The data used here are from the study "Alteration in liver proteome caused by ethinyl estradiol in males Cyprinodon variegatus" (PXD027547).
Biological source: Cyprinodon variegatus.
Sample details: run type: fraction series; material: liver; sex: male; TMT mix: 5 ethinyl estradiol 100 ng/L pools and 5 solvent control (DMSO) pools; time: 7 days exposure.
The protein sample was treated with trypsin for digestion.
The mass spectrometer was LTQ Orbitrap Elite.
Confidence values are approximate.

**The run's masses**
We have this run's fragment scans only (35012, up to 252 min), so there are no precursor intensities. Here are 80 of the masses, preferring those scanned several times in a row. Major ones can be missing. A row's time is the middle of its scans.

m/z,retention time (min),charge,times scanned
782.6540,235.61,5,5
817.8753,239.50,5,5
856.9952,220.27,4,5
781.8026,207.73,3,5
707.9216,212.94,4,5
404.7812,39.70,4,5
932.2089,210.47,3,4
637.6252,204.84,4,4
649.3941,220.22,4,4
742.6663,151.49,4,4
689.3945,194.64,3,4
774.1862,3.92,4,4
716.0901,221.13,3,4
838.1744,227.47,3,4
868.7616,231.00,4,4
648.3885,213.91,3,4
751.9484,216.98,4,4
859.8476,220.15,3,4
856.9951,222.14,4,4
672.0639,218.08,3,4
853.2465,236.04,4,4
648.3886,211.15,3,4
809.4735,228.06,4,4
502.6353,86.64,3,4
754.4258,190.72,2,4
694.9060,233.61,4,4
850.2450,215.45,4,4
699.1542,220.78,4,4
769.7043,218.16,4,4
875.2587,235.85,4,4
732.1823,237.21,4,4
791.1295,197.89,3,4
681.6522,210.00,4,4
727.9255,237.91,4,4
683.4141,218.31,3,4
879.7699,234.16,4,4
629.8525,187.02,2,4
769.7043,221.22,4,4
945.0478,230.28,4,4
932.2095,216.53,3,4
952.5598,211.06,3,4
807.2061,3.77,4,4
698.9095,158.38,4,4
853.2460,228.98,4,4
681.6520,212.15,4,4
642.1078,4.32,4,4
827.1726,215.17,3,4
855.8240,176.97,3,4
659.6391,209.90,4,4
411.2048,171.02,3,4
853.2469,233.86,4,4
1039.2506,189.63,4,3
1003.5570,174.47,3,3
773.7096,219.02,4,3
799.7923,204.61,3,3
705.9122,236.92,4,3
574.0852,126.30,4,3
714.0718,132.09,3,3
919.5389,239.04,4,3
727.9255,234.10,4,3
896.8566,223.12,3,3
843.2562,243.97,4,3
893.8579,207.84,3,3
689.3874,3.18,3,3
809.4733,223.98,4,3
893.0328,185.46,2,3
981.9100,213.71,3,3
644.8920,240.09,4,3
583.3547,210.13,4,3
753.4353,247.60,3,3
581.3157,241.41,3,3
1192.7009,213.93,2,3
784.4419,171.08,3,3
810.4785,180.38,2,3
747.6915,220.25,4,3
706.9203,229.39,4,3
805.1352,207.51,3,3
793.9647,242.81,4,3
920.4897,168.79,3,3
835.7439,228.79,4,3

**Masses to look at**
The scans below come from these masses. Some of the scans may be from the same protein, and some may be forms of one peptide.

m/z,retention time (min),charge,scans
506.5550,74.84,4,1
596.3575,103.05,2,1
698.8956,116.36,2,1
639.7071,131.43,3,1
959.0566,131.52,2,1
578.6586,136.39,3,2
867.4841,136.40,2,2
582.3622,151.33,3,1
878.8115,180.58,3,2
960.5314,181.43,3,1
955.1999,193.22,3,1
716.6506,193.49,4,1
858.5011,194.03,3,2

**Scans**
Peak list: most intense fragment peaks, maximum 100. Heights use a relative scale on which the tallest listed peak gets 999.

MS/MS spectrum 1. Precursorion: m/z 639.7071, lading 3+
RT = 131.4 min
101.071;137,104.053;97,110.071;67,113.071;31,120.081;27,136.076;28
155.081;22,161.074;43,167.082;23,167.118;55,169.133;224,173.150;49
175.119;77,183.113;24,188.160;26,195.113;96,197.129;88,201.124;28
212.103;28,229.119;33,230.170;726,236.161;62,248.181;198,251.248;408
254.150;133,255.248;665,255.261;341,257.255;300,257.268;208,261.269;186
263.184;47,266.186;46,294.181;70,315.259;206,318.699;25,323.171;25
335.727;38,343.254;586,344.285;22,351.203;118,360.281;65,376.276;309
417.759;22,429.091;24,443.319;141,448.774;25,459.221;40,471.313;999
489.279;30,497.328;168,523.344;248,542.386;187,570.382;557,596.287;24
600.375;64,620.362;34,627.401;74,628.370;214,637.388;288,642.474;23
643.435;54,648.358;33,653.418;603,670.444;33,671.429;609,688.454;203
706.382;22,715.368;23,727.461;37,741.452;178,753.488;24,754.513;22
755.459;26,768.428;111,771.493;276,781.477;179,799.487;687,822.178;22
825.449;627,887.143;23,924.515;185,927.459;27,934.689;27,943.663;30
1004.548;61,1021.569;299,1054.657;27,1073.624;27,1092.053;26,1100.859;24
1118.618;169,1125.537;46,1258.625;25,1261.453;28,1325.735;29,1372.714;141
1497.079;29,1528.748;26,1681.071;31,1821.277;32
Sequence: (+229.16)-LQVTQPPVGMNFK(+229.16)
P(correct): 99%
What each peak is: 376.276 [y1], 523.344 [y2], 637.388 [y3], 768.428 [y4], 825.449 [y5], 924.515 [y6], 1021.569 [y7], 1118.618 [y8], 343.254 [b1], 471.313 [b2], 570.382 [b3], 671.429 [b4], 799.487 [b5], 620.362 [y3-NH3], 1004.548 [y7-NH3], 653.418 [b4-H2O], 781.477 [b5-H2O], 315.259 [a1], 443.319 [a2], 542.386 [a3], 643.435 [a4], 771.493 [a5], 167.118 [int(PP-CO)], 169.133 [int(PV-CO)], 183.113 [int(VT-H2O)], 195.113 [int(PP)], 197.129 [int(PV)], 201.124 [int(VT)], 254.150 [int(PVG)], 294.181 [int(PPV)], 323.171 [int(QPP)], 351.203 [int(PPVG)], 596.287 [int(PPVGMN)], 101.071 [Imm-Q], 104.053 [Imm-M], 120.081 [Imm-F], 230.170 [intact tag]

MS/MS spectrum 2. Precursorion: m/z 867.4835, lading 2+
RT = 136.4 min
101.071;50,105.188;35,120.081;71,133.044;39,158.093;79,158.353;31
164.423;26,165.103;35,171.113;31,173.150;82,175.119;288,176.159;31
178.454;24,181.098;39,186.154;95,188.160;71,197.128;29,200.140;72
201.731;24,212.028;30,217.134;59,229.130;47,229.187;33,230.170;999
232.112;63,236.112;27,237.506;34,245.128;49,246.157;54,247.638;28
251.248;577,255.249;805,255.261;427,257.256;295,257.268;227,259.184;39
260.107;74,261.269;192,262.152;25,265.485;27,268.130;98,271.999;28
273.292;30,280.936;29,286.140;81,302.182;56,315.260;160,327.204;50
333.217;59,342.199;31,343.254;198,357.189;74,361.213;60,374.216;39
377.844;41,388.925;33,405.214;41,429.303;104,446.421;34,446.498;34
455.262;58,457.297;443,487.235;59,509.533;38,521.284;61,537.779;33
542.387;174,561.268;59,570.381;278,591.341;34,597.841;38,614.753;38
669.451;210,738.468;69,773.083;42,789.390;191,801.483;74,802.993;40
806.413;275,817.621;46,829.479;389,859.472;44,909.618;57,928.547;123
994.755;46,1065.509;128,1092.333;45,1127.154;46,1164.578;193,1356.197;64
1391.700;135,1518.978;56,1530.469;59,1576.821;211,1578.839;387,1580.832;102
Sequence: (+229.16)-LNIVC(+57.02)VPTSFQAR
P(correct): 99%
What each peak is: 175.119 [y1], 246.157 [y2], 374.216 [y3], 521.284 [y4], 806.413 [y7], 1065.509 [y9], 1164.578 [y10], 1391.700 [y12], 343.254 [b1], 457.297 [b2], 570.381 [b3], 669.451 [b4], 829.479 [b5], 928.547 [b6], 158.093 [y1-NH3], 229.130 [y2-NH3], 357.189 [y3-NH3], 789.390 [y7-NH3], 315.260 [a1], 429.303 [a2], 542.387 [a3], 801.483 [a5], 268.130 [int(PTS-H2O)], 286.140 [int(PTS)], 327.204 [int(NIV)], 487.235 [int(NIVC(+57.02))], 561.268 [int(PTSFQ)], 101.071 [Imm-Q], 120.081 [Imm-F], 133.044 [Imm-C(cam)], 230.170 [intact tag]

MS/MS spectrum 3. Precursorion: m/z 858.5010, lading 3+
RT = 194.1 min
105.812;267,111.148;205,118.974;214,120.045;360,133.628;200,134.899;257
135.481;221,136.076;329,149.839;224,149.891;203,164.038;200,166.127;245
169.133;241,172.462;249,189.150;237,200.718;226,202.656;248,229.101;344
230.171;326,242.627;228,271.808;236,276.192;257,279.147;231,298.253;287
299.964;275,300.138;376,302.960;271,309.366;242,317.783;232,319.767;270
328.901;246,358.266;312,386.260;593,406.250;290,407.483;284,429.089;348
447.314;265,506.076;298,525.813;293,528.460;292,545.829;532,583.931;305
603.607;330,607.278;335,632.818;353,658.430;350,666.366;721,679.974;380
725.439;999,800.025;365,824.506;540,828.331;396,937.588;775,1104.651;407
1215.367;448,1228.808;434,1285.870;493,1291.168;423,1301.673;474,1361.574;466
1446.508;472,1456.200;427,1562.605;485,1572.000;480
Sequence: (+229.16)-GVPIEVIPMAYVPVSMTIAK(+229.16)
P(correct): 90%
What each peak is: 447.314 [y2], 386.260 [b2], 725.439 [b5], 824.506 [b6], 937.588 [b7], 358.266 [a2], 136.076 [Imm-Y], 230.171 [intact tag]

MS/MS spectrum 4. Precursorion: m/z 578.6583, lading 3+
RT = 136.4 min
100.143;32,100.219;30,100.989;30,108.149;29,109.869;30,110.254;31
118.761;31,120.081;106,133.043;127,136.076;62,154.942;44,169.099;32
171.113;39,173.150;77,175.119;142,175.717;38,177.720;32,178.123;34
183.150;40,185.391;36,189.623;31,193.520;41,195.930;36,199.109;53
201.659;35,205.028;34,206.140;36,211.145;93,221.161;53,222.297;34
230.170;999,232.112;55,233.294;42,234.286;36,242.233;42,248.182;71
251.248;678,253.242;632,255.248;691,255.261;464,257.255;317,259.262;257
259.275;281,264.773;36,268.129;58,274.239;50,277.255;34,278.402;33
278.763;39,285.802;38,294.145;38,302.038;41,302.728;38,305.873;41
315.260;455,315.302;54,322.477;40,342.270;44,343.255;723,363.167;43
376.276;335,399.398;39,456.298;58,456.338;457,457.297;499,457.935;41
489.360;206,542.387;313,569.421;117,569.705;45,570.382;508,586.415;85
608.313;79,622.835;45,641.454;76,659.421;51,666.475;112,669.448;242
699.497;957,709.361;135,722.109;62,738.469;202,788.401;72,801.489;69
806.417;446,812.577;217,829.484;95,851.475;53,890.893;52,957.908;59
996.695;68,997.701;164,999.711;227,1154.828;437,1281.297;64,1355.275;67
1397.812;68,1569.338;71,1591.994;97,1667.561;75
The same neutral mass as scan 2, in a different charge state and at about the same time. The peaks in common include that scan's b1, b2, b3, b4, b5, y1 and y7.
Sequence: (+229.16)-LNIVC(+57.02)VPTSFQAR
P(correct): 99%
What each peak is: 175.119 [y1], 608.313 [y5], 709.361 [y6], 806.417 [y7], 343.255 [b1], 457.297 [b2], 570.382 [b3], 669.448 [b4], 829.484 [b5], 788.401 [y7-H2O], 315.260 [a1], 542.387 [a3], 641.454 [a4], 801.489 [a5], 363.167 [int(SFQ)], 120.081 [Imm-F], 133.043 [Imm-C(cam)], 230.170 [intact tag]

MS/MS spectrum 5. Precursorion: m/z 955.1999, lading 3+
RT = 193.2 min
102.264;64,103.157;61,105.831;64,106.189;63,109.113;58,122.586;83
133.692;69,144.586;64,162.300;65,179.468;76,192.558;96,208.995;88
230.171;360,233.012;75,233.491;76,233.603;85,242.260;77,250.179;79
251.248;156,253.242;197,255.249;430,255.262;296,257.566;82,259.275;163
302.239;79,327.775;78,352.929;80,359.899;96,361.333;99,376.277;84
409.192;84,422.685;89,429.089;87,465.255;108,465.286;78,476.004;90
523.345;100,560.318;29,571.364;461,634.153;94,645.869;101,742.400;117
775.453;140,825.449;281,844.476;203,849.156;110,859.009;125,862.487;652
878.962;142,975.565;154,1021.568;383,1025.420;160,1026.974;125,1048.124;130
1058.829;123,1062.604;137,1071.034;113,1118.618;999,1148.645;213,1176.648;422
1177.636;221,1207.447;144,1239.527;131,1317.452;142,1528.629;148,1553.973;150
Compared with scan 1, the neutral mass is about 946.48 Da heavier. Shared peaks include scan 1's y1, y2, y5, y7 and y8.
Sequence: (+229.16)-LLDFGSLSNLQVTQPPVGMNFK(+229.16)
P(correct): 99%
What each peak is: 376.277 [y1], 523.345 [y2], 825.449 [y5], 1021.568 [y7], 1118.618 [y8], 844.476 [y13²⁺], 571.364 [b3], 775.453 [b5], 862.487 [b6], 975.565 [b7], 1062.604 [b8], 1176.648 [b9], 1148.645 [a9], 230.171 [intact tag]

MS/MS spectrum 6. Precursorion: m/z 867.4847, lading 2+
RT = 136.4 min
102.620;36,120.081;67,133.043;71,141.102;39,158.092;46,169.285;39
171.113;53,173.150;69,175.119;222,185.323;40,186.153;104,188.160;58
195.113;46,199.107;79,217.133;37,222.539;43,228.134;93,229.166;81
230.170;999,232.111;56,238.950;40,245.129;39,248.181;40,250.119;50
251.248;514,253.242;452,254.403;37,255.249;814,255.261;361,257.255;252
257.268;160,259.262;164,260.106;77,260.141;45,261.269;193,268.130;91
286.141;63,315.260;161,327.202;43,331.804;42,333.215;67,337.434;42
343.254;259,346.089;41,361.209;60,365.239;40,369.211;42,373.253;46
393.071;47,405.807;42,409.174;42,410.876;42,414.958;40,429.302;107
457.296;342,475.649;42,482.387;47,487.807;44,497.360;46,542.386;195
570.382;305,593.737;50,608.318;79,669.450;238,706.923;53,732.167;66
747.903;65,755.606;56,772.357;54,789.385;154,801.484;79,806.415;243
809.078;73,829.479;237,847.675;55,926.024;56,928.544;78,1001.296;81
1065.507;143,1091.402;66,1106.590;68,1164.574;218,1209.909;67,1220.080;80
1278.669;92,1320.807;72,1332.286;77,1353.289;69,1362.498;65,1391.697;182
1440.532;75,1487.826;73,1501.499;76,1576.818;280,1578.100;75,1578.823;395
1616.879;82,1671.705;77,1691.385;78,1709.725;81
Same neutral mass as scan 4, in a different charge state and at about the same time. Shared peaks include scan 4's b1, b2, b3, b4, b5, y1, y5 and y7.
Sequence: (+229.16)-LNIVC(+57.02)VPTSFQAR
P(correct): 99%
What each peak is: 175.119 [y1], 608.318 [y5], 806.415 [y7], 1065.507 [y9], 1164.574 [y10], 1391.697 [y12], 343.254 [b1], 457.296 [b2], 570.382 [b3], 669.450 [b4], 829.479 [b5], 928.544 [b6], 158.092 [y1-NH3], 789.385 [y7-NH3], 315.260 [a1], 429.302 [a2], 542.386 [a3], 801.484 [a5], 268.130 [int(PTS-H2O)], 286.141 [int(PTS)], 327.202 [int(NIV)], 120.081 [Imm-F], 133.043 [Imm-C(cam)], 230.170 [intact tag]

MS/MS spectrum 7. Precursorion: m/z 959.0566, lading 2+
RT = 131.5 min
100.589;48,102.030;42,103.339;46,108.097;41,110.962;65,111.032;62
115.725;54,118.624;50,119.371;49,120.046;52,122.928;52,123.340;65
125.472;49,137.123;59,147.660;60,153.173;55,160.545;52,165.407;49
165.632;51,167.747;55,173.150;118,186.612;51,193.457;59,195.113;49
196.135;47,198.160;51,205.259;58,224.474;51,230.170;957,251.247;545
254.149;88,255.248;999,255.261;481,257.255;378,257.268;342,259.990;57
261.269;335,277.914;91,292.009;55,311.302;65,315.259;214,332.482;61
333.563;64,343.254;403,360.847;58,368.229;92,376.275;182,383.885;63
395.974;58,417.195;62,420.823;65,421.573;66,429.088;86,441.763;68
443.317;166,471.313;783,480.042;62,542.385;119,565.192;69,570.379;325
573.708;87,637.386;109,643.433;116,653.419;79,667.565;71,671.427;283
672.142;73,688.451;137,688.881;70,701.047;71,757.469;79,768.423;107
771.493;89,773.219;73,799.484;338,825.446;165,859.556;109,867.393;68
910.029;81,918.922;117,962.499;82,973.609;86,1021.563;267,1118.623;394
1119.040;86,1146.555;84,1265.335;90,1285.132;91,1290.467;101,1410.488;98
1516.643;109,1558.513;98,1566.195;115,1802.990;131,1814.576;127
Same neutral mass as scan 1, at another charge and at about the same time. Shared peaks include that scan's b4, b5, y1, y3, y4, y5, y7 and y8.
Sequence: (+229.16)-LQVTQPPVGMNFK(+229.16)
P(correct): 99%
What each peak is: 376.275 [y1], 637.386 [y3], 768.423 [y4], 825.446 [y5], 1021.563 [y7], 1118.623 [y8], 343.254 [b1], 471.313 [b2], 570.379 [b3], 671.427 [b4], 799.484 [b5], 653.419 [b4-H2O], 315.259 [a1], 443.317 [a2], 542.385 [a3], 643.433 [a4], 771.493 [a5], 254.149 [int(PVG)], 230.170 [intact tag]

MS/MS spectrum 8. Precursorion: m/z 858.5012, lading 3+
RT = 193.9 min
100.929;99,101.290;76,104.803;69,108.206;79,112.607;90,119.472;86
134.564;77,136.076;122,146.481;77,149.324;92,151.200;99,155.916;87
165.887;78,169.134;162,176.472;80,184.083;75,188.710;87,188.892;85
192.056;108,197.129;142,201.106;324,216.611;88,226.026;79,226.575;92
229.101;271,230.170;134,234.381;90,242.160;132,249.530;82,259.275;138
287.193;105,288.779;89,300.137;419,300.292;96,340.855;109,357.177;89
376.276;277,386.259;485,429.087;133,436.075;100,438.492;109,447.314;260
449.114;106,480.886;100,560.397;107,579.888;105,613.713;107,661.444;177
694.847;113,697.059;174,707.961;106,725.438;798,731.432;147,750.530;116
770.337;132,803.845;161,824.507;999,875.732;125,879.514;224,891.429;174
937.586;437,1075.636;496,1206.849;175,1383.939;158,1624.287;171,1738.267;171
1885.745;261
Same precursor as scan 3 and at about the same time. The peaks in common include scan 3's b2, b5, b6, b7 and y2.
Sequence: (+229.16)-GVPIEVIPMAYVPVSMTIAK(+229.16)
P(correct): 99%
What each peak is: 376.276 [y1], 447.314 [y2], 560.397 [y3], 661.444 [y4], 879.514 [y6], 1075.636 [y8], 287.193 [b1], 386.259 [b2], 725.438 [b5], 824.507 [b6], 937.586 [b7], 300.137 [int(PMA)], 136.076 [Imm-Y], 230.170 [intact tag]

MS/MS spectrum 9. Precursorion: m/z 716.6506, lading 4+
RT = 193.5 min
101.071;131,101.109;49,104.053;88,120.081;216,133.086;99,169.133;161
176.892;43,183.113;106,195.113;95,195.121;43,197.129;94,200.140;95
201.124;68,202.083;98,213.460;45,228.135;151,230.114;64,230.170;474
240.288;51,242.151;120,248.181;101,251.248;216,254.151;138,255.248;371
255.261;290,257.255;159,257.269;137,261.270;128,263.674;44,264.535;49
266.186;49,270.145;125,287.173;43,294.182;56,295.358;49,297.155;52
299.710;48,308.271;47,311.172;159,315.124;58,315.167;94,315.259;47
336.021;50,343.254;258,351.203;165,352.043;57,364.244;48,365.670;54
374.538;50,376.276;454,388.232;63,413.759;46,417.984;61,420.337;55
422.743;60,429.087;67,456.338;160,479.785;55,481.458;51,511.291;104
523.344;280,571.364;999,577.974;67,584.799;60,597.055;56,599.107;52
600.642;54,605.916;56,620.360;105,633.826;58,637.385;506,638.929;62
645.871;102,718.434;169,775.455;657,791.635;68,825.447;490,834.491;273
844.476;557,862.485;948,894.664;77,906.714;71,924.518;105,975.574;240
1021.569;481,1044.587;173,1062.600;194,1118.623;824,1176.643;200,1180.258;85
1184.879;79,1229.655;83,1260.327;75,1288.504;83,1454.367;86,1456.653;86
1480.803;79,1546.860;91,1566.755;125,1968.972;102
Same neutral mass as scan 5, in a different charge state and at about the same time. The peaks in common include that scan's b8, b9, y1, y2, y5, y7, y8 and y13²⁺.
Sequence: (+229.16)-LLDFGSLSNLQVTQPPVGMNFK(+229.16)
P(correct): 99%
What each peak is: 376.276 [y1], 523.344 [y2], 637.385 [y3], 825.447 [y5], 924.518 [y6], 1021.569 [y7], 511.291 [y7²⁺], 1118.623 [y8], 844.476 [y13²⁺], 343.254 [b1], 456.338 [b2], 571.364 [b3], 718.434 [b4], 775.455 [b5], 862.485 [b6], 975.574 [b7], 1062.600 [b8], 1176.643 [b9], 620.360 [y3-NH3], 1229.655 [y9-NH3], 1044.587 [b8-H2O], 315.259 [a1], 834.491 [a6], 169.133 [int(PV-CO)], 183.113 [int(SL-H2O)], 195.113 [int(PP)], 197.129 [int(PV)], 200.140 [int(NL-CO)], 201.124 [int(SL)], 202.083 [int(SN)], 228.135 [int(NL)], 230.114 [int(TQ)], 242.151 [int(LQ)], 254.151 [int(PVG)], 294.182 [int(PPV)], 297.155 [int(LSN-H2O)], 315.167 [int(LSN)], 351.203 [int(PPVG)], 101.071 [Imm-Q], 104.053 [Imm-M], 120.081 [Imm-F], 230.170 [intact tag]

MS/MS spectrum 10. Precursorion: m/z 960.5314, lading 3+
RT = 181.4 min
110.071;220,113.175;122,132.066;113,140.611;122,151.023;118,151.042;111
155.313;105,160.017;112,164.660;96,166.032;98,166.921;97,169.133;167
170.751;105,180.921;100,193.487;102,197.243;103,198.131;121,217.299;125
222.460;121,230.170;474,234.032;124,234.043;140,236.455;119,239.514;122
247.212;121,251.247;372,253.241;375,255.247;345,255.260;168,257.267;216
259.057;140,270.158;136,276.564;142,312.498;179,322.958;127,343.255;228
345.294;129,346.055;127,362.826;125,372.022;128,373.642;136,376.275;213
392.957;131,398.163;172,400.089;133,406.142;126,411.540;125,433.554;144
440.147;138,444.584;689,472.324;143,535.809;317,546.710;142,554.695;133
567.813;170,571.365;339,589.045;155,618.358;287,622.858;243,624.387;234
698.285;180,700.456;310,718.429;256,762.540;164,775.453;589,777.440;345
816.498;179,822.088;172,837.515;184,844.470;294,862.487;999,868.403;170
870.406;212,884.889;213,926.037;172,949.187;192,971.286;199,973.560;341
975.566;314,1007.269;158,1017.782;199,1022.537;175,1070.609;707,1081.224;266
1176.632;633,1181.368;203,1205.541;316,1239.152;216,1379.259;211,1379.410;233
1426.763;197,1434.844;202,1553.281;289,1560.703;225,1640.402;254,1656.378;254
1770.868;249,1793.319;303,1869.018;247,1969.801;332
Compared with scan 5, this peptide measures about 15.99 Da heavier. Shared peaks include that scan's b3, b5, b6, b7 and y1.
Sequence: (+229.16)-LLDFGSLSNLQVTQPPVGM(+15.99)NFK(+229.16)
P(correct): 90%
What each peak is: 376.275 [y1], 567.813 [y8²⁺], 343.255 [b1], 571.365 [b3], 718.429 [b4], 775.453 [b5], 862.487 [b6], 975.566 [b7], 777.440 [y5-CH4SO], 973.560 [y7-CH4SO], 535.809 [y8-CH4SO²⁺], 844.470 [b6-H2O], 230.170 [intact tag]

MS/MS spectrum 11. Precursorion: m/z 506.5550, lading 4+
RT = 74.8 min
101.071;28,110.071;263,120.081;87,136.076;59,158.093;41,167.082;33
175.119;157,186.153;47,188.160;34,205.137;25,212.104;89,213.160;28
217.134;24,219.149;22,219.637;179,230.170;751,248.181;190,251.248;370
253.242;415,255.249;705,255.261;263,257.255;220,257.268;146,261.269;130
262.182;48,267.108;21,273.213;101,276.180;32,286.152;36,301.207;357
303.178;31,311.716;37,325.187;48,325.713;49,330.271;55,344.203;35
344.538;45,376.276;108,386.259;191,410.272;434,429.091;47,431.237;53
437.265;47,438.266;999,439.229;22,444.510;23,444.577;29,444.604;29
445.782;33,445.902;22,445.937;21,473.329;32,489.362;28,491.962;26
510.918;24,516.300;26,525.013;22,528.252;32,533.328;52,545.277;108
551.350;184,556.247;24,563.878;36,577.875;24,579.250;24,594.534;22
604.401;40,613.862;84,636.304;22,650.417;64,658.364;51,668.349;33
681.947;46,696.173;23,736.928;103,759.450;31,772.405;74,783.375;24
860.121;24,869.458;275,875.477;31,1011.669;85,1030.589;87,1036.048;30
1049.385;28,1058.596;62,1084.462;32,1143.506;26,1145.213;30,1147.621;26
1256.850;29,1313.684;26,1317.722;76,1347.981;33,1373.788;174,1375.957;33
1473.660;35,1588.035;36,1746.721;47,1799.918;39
Sequence: (+229.16)-AHIVFK(+229.16)PNINQQR
P(correct): 99%
What each peak is: 175.119 [y1], 303.178 [y2], 431.237 [y3], 545.277 [y4], 658.364 [y5], 772.405 [y6], 869.458 [y7], 613.862 [y8²⁺], 1373.788 [y9], 736.928 [y10²⁺], 301.207 [b1], 438.266 [b2], 219.637 [b2²⁺], 551.350 [b3], 276.180 [b3²⁺], 650.417 [b4], 325.713 [b4²⁺], 577.875 [b6²⁺], 158.093 [y1-NH3], 286.152 [y2-NH3], 528.252 [y4-NH3], 273.213 [a1], 410.272 [a2], 212.104 [int(PN)], 213.160 [int(IV)], 325.187 [int(PNI)], 439.229 [int(PNIN)], 604.401 [int(VFK(+229.16))], 101.071 [Imm-Q], 110.071 [Imm-H], 120.081 [Imm-F], 230.170 [intact tag]

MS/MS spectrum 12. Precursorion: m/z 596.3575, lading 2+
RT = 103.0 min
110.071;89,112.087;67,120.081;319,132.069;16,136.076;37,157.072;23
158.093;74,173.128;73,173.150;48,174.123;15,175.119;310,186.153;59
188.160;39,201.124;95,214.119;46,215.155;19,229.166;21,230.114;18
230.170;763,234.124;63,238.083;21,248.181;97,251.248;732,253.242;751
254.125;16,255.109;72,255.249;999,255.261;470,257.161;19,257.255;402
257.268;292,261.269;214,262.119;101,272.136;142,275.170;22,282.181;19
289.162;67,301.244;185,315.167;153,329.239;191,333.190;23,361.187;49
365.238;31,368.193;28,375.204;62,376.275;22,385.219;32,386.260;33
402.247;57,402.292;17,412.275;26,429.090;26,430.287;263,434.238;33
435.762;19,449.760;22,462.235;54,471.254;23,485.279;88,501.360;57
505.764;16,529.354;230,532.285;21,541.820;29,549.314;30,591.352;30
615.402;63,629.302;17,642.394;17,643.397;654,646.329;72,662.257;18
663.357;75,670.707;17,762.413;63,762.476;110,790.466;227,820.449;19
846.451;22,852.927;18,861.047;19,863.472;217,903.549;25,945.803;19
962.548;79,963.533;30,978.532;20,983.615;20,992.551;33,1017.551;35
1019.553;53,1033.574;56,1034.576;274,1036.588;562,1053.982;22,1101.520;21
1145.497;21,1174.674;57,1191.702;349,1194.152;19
Sequence: (+229.16)-VTVNFINR
P(correct): 99%
What each peak is: 175.119 [y1], 289.162 [y2], 402.247 [y3], 549.314 [y4], 663.357 [y5], 863.472 [y7], 329.239 [b1], 430.287 [b2], 529.354 [b3], 643.397 [b4], 790.466 [b5], 903.549 [b6], 158.093 [y1-NH3], 272.136 [y2-NH3], 385.219 [y3-NH3], 532.285 [y4-NH3], 646.329 [y5-NH3], 846.451 [y7-NH3], 412.275 [b2-H2O], 301.244 [a1], 402.292 [a2], 501.360 [a3], 615.402 [a4], 762.476 [a5], 1191.702 [precursor], 315.167 [int(TVN)], 361.187 [int(VNF)], 375.204 [int(NFI)], 462.235 [int(TVNF)], 112.087 [Imm-R-NH3], 120.081 [Imm-F], 230.170 [intact tag]

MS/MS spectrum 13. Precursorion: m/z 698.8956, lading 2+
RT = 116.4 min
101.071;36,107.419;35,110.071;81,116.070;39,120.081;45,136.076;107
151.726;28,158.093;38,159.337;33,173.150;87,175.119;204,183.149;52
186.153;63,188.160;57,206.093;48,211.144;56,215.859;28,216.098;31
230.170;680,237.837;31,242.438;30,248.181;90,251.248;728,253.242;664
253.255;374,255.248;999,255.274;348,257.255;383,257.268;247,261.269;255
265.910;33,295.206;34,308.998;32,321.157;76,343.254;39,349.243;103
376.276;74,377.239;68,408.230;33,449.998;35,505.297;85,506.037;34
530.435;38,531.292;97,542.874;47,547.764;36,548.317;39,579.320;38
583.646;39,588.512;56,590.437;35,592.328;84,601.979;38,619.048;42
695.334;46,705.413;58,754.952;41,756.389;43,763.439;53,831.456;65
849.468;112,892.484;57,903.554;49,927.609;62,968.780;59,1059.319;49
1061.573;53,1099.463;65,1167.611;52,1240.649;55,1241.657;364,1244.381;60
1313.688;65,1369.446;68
Sequence: (+229.16)-FQSLGSPLYR
P(correct): 90%
What each peak is: 175.119 [y1], 548.317 [y4], 892.484 [y8], 377.239 [b1], 505.297 [b2], 592.328 [b3], 705.413 [b4], 849.468 [b6], 158.093 [y1-NH3], 321.157 [y2-NH3], 531.292 [y4-NH3], 831.456 [b6-H2O], 349.243 [a1], 101.071 [Imm-Q], 120.081 [Imm-F], 136.076 [Imm-Y], 230.170 [intact tag]

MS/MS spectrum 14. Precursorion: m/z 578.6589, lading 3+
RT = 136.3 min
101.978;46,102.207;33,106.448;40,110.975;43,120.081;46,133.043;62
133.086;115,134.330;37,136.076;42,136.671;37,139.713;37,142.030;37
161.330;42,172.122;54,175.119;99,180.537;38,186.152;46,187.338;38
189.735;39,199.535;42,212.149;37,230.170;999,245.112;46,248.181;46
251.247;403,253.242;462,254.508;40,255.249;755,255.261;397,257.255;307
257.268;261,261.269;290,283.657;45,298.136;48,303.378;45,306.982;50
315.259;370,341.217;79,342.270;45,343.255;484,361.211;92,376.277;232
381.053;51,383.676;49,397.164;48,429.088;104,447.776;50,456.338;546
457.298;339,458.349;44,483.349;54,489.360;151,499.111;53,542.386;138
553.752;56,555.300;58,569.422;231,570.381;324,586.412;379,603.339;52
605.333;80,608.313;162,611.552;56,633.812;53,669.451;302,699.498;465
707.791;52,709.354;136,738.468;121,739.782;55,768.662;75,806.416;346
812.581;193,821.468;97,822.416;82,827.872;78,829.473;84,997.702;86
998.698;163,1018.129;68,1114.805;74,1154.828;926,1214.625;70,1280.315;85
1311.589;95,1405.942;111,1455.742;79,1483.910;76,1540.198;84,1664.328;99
The same neutral mass as scan 6, at another charge and at about the same time. The peaks in common include that scan's b1, b2, b3, b4, b5, y1, y5 and y7.
Sequence: (+229.16)-LNIVC(+57.02)VPTSFQAR
P(correct): 99%
What each peak is: 175.119 [y1], 608.313 [y5], 709.354 [y6], 806.416 [y7], 343.255 [b1], 457.298 [b2], 570.381 [b3], 669.451 [b4], 829.473 [b5], 315.259 [a1], 542.386 [a3], 120.081 [Imm-F], 133.043 [Imm-C(cam)], 230.170 [intact tag]

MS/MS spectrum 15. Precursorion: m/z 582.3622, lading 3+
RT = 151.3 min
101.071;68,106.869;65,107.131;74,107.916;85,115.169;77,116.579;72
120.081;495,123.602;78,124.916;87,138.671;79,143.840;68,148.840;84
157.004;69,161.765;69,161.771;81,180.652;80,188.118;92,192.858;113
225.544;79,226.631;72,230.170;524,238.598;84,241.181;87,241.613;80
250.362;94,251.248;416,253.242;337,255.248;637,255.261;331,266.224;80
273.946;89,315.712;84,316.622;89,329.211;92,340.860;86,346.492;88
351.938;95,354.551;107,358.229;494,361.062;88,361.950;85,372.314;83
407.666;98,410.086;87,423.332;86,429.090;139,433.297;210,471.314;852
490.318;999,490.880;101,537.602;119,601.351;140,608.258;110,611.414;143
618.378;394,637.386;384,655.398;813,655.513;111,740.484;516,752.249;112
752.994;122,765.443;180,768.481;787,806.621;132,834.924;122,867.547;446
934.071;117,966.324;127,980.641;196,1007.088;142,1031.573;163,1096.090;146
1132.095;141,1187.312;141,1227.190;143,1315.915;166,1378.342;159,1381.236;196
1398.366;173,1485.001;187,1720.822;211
Sequence: (+229.16)-QLPSLVLFQGGK(+229.16)
P(correct): 99%
What each peak is: 433.297 [y2], 490.318 [y3], 618.378 [y4], 765.443 [y5], 358.229 [b1], 471.314 [b2], 655.398 [b4], 768.481 [b5], 867.547 [b6], 980.641 [b7], 601.351 [y4-NH3], 637.386 [b4-H2O], 740.484 [a5], 101.071 [Imm-Q], 120.081 [Imm-F], 230.170 [intact tag]

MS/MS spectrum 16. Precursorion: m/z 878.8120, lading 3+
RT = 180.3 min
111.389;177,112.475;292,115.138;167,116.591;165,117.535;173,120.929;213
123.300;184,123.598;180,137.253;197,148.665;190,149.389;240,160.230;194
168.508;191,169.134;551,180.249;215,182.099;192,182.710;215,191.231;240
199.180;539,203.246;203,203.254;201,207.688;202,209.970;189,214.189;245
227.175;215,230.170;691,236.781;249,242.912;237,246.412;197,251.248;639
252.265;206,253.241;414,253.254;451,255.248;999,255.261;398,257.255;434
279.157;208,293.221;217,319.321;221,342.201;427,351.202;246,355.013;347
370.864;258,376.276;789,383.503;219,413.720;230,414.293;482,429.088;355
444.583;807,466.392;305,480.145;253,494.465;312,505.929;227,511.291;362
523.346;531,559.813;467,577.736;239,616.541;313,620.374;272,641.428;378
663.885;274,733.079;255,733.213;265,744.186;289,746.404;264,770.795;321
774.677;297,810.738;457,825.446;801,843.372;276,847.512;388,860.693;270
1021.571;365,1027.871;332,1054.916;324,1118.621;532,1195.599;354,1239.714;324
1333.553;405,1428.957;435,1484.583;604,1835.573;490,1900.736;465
Relative to scan 9, this peptide measures about 229.16 Da lighter. Shared peaks include that scan's y1, y2, y5, y7, y7²⁺ and y8. Moved by the same mass: scan 9's b2 to 227.175, b3 to 342.201, b7 to 746.404.
Sequence: LLDFGSLSNLQVTQPPVGMNFK(+229.16)
P(correct): 90%
What each peak is: 376.276 [y1], 523.346 [y2], 825.446 [y5], 1021.571 [y7], 511.291 [y7²⁺], 1118.621 [y8], 559.813 [y8²⁺], 227.175 [b2], 342.201 [b3], 746.404 [b7], 199.180 [a2], 351.202 [int(PPVG)], 230.170 [intact tag]

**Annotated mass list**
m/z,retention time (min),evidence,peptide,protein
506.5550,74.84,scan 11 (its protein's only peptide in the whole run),(+229.16)-AHIVFK(+229.16)PNINQQR,VIT domain-containing protein (A0A3Q2DEC4) (rests on one peptide)
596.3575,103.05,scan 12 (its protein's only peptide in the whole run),(+229.16)-VTVNFINR,Ferredoxin 1 (A0A3Q2DVT0) (rests on one peptide)
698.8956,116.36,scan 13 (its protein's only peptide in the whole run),(+229.16)-FQSLGSPLYR,Ras-related protein Rab-7b (A0A3Q2DKG8) (rests on one peptide)
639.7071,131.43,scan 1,(+229.16)-LQVTQPPVGMNFK(+229.16),Small ribosomal subunit protein eS17 (A0A3Q2DR79)
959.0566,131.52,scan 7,(+229.16)-LQVTQPPVGMNFK(+229.16),Small ribosomal subunit protein eS17 (A0A3Q2DR79)
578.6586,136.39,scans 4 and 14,(+229.16)-LNIVC(+57.02)VPTSFQAR,Ribose-5-phosphate isomerase (A0A3Q2G9Y1)
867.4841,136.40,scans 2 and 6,(+229.16)-LNIVC(+57.02)VPTSFQAR,Ribose-5-phosphate isomerase (A0A3Q2G9Y1)
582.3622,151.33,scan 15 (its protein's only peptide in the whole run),(+229.16)-QLPSLVLFQGGK(+229.16),Thioredoxin-related transmembrane protein 2b (A0A3Q2CBJ6) (rests on one peptide)
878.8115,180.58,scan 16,LLDFGSLSNLQVTQPPVGMNFK(+229.16),a variant or close relative of Small ribosomal subunit protein eS17 (A0A3Q2DR79)
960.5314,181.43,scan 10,(+229.16)-LLDFGSLSNLQVTQPPVGM(+15.99)NFK(+229.16),a variant or close relative of Small ribosomal subunit protein eS17 (A0A3Q2DR79)
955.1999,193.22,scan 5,(+229.16)-LLDFGSLSNLQVTQPPVGMNFK(+229.16),a variant or close relative of Small ribosomal subunit protein eS17 (A0A3Q2DR79)
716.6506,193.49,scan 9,(+229.16)-LLDFGSLSNLQVTQPPVGMNFK(+229.16),a variant or close relative of Small ribosomal subunit protein eS17 (A0A3Q2DR79)
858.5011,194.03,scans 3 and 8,(+229.16)-GVPIEVIPMAYVPVSMTIAK(+229.16),Ribose-5-phosphate isomerase (A0A3Q2G9Y1)

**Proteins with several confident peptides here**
- Scans 1, 5, 7, 9, 10 and 16: 2 peptides of Small ribosomal subunit protein eS17 (A0A3Q2DR79) or of its close relatives.
- Scans 2, 3, 4, 6, 8 and 14: 2 peptides of Ribose-5-phosphate isomerase (A0A3Q2G9Y1). These scans cover residues 88-100 and 176-195 of its 275 residues.